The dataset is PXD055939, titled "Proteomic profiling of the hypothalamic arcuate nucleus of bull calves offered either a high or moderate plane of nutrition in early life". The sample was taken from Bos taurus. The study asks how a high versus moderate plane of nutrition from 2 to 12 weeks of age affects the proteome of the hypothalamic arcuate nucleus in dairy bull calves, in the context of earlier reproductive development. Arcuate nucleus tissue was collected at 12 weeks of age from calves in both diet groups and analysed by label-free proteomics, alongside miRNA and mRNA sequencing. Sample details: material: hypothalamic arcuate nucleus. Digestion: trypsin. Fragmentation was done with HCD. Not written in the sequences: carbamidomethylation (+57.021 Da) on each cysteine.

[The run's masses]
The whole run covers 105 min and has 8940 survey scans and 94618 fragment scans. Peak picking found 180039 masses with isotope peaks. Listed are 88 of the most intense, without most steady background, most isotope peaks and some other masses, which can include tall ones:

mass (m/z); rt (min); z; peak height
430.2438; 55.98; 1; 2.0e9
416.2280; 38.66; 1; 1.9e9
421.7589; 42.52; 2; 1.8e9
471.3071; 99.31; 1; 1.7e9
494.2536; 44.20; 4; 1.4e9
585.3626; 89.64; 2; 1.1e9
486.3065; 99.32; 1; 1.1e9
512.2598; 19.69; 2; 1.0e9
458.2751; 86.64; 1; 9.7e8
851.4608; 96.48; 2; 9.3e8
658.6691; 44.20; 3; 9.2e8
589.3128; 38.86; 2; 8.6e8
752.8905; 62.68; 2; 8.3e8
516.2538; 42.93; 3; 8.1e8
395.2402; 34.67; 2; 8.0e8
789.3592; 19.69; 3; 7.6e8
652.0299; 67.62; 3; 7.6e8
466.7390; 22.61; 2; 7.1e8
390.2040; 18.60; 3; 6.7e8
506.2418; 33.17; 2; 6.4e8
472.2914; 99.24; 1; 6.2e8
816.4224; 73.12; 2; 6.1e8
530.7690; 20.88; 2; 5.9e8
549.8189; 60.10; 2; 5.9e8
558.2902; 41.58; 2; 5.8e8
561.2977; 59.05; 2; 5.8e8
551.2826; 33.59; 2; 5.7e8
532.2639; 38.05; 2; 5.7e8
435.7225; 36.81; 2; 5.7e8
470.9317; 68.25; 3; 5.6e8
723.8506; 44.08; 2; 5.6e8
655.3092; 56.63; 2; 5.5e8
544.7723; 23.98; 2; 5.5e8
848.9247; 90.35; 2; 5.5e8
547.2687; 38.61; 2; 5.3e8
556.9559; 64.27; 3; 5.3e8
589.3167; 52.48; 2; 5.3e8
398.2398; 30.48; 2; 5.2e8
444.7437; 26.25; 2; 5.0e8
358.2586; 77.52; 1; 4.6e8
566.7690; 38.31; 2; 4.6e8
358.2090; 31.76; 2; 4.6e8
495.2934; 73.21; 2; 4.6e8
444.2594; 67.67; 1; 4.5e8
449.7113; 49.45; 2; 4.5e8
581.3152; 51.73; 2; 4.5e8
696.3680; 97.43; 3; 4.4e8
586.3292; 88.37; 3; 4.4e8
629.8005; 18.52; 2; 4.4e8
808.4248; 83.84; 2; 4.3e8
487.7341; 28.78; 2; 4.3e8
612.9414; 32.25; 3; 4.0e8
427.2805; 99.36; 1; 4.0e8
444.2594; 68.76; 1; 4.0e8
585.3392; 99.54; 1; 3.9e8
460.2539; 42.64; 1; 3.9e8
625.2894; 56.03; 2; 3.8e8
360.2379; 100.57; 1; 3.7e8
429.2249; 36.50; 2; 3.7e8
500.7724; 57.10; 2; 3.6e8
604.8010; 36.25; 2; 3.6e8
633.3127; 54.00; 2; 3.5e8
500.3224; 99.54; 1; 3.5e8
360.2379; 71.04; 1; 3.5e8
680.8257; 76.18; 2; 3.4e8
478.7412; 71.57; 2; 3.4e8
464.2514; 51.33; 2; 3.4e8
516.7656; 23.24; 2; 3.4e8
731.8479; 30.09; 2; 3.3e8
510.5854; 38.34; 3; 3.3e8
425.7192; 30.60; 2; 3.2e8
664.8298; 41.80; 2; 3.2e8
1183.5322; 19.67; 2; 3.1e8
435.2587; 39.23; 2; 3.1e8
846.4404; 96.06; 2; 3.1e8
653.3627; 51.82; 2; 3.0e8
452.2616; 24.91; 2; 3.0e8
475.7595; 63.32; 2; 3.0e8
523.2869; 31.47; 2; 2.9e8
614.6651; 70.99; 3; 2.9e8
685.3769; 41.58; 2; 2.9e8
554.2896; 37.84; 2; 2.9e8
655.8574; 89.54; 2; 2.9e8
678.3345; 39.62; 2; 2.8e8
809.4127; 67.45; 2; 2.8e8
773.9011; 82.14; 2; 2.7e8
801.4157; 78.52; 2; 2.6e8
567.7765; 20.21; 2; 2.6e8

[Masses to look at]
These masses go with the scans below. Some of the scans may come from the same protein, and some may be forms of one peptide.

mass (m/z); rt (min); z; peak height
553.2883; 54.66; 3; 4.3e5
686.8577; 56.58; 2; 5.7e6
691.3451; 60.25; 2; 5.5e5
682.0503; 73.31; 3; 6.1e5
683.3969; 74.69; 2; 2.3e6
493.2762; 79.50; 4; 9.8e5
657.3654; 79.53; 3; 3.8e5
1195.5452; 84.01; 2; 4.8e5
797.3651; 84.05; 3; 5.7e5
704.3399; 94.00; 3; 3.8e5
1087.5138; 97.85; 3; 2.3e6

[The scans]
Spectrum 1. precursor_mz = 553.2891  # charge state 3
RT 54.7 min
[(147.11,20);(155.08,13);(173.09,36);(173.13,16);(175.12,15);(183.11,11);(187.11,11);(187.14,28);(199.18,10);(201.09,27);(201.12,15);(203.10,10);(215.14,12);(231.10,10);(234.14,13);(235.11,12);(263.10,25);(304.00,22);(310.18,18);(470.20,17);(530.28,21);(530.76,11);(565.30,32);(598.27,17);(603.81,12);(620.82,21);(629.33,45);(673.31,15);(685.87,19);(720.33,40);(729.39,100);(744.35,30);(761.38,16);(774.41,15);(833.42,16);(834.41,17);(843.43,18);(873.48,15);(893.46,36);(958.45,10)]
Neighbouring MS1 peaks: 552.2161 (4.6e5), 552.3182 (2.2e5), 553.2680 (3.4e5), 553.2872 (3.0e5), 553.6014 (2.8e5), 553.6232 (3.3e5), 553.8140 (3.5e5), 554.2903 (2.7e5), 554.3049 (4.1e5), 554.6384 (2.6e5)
Identified fragments:
  175.12 y1 +R
  565.30 y9^2
  629.33 y10^2 +Q
  685.87 y11^2 +L
  729.39 y12^2 +S
  201.09 b2 +AE
  620.82 y10-17^2
  173.09 a2
Interpretation: AESLQQEAEVLRER
Estimated confidence: 90%
Protein: Dynactin subunit 1 (DCTN1, A0A3Q1LQT4)

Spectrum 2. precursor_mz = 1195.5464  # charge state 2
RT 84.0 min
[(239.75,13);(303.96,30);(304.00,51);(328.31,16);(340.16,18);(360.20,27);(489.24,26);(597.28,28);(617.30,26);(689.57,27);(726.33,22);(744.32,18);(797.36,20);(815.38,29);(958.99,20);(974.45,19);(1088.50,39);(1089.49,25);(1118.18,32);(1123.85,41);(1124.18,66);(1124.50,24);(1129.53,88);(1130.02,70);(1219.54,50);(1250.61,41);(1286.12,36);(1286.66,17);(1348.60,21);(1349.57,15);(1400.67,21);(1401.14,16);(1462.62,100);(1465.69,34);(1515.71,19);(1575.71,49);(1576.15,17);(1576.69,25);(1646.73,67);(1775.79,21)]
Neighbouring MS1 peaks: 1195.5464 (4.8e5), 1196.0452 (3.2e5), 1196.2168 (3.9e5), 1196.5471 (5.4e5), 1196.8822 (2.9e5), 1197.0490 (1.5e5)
Identified fragments:
  360.20 y3 +NAR
  489.24 y4 +E
  617.30 y5 +Q
  974.45 y8 +DEL
  1088.50 y9 +N
  1219.54 y10 +M
  1348.60 y11 +E
  1462.62 y12 +N
  1575.71 y13 +I
  1646.73 y14 +A
  1775.79 y15 +E
  815.38 b8
  597.28 b6-18
  726.33 b7-18
  797.36 b8-18
Interpretation: ETVGDLEAINEMNDELQENAR
Estimated confidence: 99%
Protein: Dynactin subunit 1 (DCTN1, A0A3Q1LQT4)

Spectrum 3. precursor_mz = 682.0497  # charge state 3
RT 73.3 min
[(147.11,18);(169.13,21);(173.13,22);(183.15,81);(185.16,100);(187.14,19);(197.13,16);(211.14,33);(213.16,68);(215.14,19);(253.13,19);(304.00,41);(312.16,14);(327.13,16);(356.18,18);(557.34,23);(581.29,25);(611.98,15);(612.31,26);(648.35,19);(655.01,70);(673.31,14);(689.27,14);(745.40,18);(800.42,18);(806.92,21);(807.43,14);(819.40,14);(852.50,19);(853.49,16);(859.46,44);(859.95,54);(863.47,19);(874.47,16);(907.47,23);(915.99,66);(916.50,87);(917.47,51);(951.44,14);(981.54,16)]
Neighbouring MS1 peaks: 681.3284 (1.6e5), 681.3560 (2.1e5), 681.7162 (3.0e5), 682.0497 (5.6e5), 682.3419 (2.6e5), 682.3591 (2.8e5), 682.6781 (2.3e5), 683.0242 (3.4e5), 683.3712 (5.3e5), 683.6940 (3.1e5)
Identified fragments:
  853.49 y7
  859.46 y14^2
  915.99 y15^2 +L
  213.16 b2 +LV
  800.42 y13-17^2
  185.16 a2
  859.95 y14^2 isotope
  916.50 y15^2 isotope
Interpretation: LVLTQEQLHQLHDRLIS isolated at M+1
Estimated confidence: 80%
Protein: Dynactin subunit 1 (DCTN1, A0A3Q1LQT4), if the peptide is right

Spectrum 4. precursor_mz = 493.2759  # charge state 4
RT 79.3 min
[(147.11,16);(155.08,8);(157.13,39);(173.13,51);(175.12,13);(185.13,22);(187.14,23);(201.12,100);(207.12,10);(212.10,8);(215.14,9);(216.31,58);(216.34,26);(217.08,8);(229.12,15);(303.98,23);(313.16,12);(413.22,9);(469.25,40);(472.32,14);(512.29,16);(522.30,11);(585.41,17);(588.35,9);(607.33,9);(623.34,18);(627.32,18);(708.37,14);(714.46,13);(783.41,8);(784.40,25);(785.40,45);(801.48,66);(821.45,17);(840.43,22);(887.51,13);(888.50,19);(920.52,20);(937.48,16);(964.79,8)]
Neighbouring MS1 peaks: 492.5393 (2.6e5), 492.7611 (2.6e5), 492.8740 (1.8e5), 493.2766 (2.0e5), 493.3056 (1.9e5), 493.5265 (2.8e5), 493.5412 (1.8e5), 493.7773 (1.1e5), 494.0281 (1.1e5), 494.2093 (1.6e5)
Identified fragments:
  175.12 y1 +R
  413.22 y3 +HT
  207.12 y3^2
  512.29 y4 +V
  627.32 y5 +D
  783.41 y7 +GV
  840.43 y8 +G
  937.48 y9 +P
  469.25 y9^2
  313.16 y9^3
  215.14 b2 +TI
  708.37 b7
  821.45 b8 +L
  920.52 b9 +V
  187.14 a2
  212.10 internal PGG
Interpretation: TIDAHGLLVLPGGVDVHTR
Estimated confidence: 99%
Protein: Dihydropyrimidinase-related protein 4 (DPYSL4, A2VDS7)

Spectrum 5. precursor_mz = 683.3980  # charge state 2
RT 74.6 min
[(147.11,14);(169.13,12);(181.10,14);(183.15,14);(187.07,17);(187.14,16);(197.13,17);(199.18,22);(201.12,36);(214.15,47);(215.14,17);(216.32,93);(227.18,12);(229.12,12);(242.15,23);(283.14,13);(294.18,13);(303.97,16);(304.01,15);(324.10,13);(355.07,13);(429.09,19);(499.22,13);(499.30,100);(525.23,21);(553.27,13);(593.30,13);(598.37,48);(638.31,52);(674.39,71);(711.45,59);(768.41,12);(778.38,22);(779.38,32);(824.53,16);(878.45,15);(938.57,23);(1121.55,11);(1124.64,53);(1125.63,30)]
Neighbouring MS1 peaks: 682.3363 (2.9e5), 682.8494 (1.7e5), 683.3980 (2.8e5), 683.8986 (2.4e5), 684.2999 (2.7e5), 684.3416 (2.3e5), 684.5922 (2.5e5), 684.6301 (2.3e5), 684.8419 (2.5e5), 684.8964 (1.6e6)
Identified fragments:
  499.30 y5
  598.37 y6 +V
  711.45 y7 +I
  824.53 y8 +L
  938.57 y9 +N
  1124.64 y11 +GE
  242.15 b2 +QI
  768.41 b7
  525.23 b5-17
  638.31 b6-17
  214.15 a2
  674.39 p-18^2
  169.13 internal VP-28
  187.07 internal GE
  197.13 internal VP
  199.18 internal LI-28
  227.18 internal LI
Interpretation: QIGENLIVPGGIR
Estimated confidence: 99%
Protein: Dihydropyrimidinase-related protein 4 (DPYSL4, A2VDS7)

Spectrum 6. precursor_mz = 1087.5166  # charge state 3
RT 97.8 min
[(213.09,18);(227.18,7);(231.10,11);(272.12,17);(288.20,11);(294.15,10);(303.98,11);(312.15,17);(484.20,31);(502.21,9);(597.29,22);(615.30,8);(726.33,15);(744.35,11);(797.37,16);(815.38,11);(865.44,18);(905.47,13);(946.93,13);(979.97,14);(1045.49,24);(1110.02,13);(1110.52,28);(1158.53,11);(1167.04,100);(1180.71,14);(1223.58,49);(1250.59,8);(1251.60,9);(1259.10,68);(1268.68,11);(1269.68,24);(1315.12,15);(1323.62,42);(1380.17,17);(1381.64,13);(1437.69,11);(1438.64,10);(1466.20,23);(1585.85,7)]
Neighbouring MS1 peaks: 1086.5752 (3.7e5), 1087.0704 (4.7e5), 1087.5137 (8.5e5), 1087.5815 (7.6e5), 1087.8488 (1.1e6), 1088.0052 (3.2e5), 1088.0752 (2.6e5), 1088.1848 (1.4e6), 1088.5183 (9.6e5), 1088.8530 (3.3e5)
Identified fragments:
  288.20 y2 +LR
  865.44 y14^2
  979.97 y16^2 +ND
  1045.49 y17^2 +M
  1110.02 y18^2 +E
  1167.04 y19^2 +N
  1223.58 y20^2 +I
  1259.10 y21^2 +A
  1323.62 y22^2 +E
  1380.17 y23^2 +L
  1437.69 y24^2 +D
  1466.20 y25^2 +G
  231.10 b2 +ET
  502.21 b5 +VGD
  615.30 b6 +L
  744.35 b7 +E
  815.38 b8 +A
  1158.53 y19-17^2
  1250.59 y21-17^2
  1315.12 y22-17^2
  213.09 b2-18
  312.15 b3-18
  484.20 b5-18
  597.29 b6-18
  726.33 b7-18
  797.37 b8-18
  272.12 internal VGD
  1110.52 y18^2 isotope
Interpretation: ETVGDLEAINEMNDELQENARETELELR
Estimated confidence: 90%
Protein: Dynactin subunit 1 (DCTN1, A0A3Q1LQT4)

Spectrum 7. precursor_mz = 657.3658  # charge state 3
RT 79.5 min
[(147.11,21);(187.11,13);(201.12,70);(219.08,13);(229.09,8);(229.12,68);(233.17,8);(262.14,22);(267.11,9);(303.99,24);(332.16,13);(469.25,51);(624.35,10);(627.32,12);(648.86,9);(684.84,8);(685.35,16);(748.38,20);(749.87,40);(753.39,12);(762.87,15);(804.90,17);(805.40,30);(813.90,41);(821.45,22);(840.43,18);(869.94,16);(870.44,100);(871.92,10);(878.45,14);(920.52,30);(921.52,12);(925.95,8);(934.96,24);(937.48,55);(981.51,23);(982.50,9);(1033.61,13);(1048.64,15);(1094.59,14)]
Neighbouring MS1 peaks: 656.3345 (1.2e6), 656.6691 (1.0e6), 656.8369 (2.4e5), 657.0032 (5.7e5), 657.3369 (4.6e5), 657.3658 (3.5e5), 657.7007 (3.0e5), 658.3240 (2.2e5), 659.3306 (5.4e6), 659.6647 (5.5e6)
Same neutral mass as scan 4, in a different charge state and at about the same time. Shared peaks include that scan's b8, b9, y5, y8, y9 and y9^2.
Identified fragments:
  627.32 y5
  840.43 y8 +GGV
  937.48 y9 +P
  469.25 y9^2
  821.45 b8
  920.52 b9 +V
  1033.61 b10 +L
Interpretation: TIDAHGLLVLPGGVDVHTR
Estimated confidence: 90%
Protein: Dihydropyrimidinase-related protein 4 (DPYSL4, A2VDS7)

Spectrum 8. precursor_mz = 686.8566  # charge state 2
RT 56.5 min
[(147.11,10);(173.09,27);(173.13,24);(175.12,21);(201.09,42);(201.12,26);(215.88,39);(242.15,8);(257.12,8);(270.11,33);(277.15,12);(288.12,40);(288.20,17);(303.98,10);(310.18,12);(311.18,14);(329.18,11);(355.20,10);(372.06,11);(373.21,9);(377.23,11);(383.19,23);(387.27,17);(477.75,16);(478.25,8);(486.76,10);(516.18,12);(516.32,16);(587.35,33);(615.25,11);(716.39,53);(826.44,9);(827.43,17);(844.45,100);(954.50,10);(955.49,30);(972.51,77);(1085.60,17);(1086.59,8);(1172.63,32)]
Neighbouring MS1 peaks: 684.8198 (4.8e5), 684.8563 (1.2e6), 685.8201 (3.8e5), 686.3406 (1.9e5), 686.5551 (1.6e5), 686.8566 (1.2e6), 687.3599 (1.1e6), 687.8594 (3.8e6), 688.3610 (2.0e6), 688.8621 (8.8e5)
Against scan 1, this peptide measures about 285.15 Da lighter. Shared peaks include that scan's b2 and y1. Moved by the same mass, divided by the ion's charge: that scan's y10^2 to 486.76 (y8^2 here).
Identified fragments:
  175.12 y1 +R
  288.20 y2 +L
  387.27 y3 +V
  516.32 y4 +E
  587.35 y5 +A
  716.39 y6 +E
  844.45 y7 +Q
  972.51 y8 +Q
  486.76 y8^2
  1085.60 y9 +L
  1172.63 y10 +S
  201.09 b2 +AE
  288.12 b3 +S
  826.44 y7-18
  827.43 y7-17
  954.50 y8-18
  955.49 y8-17
  477.75 y8-18^2
  478.25 y8-17^2
  270.11 b3-18
  383.19 b4-18
  173.09 a2
  173.13 internal SL-28
  201.12 internal SL
  242.15 internal LQ
  257.12 internal QQ
  329.18 internal SLQ
Interpretation: AESLQQEAEVLR
Estimated confidence: 99%
Protein: Dynactin subunit 1 (DCTN1, A0A3Q1LQT4)

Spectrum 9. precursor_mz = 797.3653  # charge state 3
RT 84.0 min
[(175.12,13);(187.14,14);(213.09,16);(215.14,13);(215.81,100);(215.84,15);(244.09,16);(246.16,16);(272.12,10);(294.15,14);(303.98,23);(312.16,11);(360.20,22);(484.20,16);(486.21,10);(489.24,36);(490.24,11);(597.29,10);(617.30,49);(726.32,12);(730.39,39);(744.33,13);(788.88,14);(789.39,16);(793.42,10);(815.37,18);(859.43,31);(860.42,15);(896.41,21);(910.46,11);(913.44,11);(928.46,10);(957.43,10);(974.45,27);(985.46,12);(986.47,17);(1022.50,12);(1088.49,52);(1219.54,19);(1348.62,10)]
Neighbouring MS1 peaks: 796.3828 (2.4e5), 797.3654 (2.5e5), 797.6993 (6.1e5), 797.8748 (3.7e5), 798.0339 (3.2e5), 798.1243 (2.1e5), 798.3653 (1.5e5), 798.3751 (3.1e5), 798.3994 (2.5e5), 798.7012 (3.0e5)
The same neutral mass as scan 2, at another charge and at about the same time. The peaks in common include that scan's b8, y3, y4, y5, y8, y9 and y10.
Identified fragments:
  175.12 y1 +R
  246.16 y2 +A
  360.20 y3 +N
  489.24 y4 +E
  617.30 y5 +Q
  730.39 y6 +L
  859.43 y7 +E
  974.45 y8 +D
  1088.49 y9 +N
  1219.54 y10 +M
  744.33 b7
  815.37 b8 +A
  928.46 b9 +I
  957.43 y8-17
  213.09 b2-18
  312.16 b3-18
  484.20 b5-18
  597.29 b6-18
  726.32 b7-18
  910.46 b9-18
  244.09 internal NE
  272.12 internal VGD
Interpretation: ETVGDLEAINEMNDELQENAR
Estimated confidence: 99%
Protein: Dynactin subunit 1 (DCTN1, A0A3Q1LQT4)

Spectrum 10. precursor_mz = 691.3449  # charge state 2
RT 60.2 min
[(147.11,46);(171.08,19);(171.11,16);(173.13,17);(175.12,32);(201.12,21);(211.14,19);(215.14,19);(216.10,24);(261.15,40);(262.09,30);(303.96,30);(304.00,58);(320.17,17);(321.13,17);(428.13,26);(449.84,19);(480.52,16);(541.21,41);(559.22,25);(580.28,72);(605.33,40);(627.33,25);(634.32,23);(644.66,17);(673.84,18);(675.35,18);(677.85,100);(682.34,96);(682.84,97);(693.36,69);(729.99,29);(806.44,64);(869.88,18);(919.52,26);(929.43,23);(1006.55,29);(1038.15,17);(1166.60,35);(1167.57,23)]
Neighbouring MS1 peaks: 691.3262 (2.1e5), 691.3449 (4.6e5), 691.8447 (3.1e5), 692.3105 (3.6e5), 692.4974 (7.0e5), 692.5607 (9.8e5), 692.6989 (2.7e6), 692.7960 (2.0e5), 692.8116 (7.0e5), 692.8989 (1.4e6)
Identified fragments:
  147.11 y1 +K
  261.15 y2 +N
  580.28 y5 +STM
  693.36 y6 +I
  806.44 y7 +L
  919.52 y8 +L
  1006.55 y9 +S
  1166.60 y10 +C
  627.33 y11^2 +S
  216.10 b2 +QS
  675.35 y6-18
  559.22 b5-17
  682.34 p-18^2
  682.84 p-17^2
  173.13 internal SL-28
  201.12 internal SL
Interpretation: QSCSLLISTMNK
Estimated confidence: 99%
Protein: Dynactin subunit 1 (DCTN1, A0A3Q1LQT4)

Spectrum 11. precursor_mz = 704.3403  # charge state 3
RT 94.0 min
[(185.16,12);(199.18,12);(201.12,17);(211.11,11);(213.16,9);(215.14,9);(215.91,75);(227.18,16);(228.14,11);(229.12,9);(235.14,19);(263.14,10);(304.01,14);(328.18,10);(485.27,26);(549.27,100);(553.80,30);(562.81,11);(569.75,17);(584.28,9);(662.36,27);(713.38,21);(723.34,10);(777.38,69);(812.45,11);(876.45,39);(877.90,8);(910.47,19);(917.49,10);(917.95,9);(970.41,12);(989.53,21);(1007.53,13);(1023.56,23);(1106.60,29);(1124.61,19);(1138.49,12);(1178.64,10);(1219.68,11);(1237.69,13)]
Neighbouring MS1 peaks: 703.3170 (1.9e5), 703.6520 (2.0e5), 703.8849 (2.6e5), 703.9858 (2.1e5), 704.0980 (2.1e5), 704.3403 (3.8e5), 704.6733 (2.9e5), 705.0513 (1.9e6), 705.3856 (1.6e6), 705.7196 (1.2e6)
Identified fragments:
  970.41 y8
  1138.49 y10 +PA
  569.75 y10^2
  227.18 b2 +LL
  199.18 a2
Interpretation: LLMPVLGM(+15.99)TPADDFCQGTK isolated at M+1
Estimated confidence: 30%
Lower-ranked matches: LLM(+15.99)PVLGMTPADDFCQGTK isolated at M+1 (10%)
The peaks do not settle the modification site.
Protein: Dihydropyrimidinase-related protein 4 (DPYSL4, A2VDS7), if the peptide is right

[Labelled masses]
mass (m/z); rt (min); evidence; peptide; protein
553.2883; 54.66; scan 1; AESLQQEAEVLRER; DCTN1
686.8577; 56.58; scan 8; AESLQQEAEVLR; DCTN1
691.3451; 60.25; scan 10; QSCSLLISTMNK; DCTN1
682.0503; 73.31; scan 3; LVLTQEQLHQLHDRLIS isolated at M+1 (uncertain); DCTN1, if the peptide is right
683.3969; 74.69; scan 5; QIGENLIVPGGIR; DPYSL4
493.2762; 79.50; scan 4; TIDAHGLLVLPGGVDVHTR; DPYSL4
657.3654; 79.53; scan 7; TIDAHGLLVLPGGVDVHTR; DPYSL4
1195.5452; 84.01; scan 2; ETVGDLEAINEMNDELQENAR; DCTN1
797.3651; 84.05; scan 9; ETVGDLEAINEMNDELQENAR; DCTN1
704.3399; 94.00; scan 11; LLMPVLGM(+15.99)TPADDFCQGTK isolated at M+1 (only a guess); DPYSL4, if the peptide is right
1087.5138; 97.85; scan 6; ETVGDLEAINEMNDELQENARETELELR; DCTN1

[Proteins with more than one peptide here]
- Scans 1, 2, 6, 8, 9 and 10: 5 peptides of Dynactin subunit 1 (DCTN1, A0A3Q1LQT4). These scans cover residues 318-331, 459-486 and 891-902 of its 1281 residues. Scan 3 may belong here too.
- Scans 4, 5 and 7: 2 peptides of Dihydropyrimidinase-related protein 4 (DPYSL4, A2VDS7). These scans cover residues 44-75 of its 572 residues. Scan 11 may belong here too.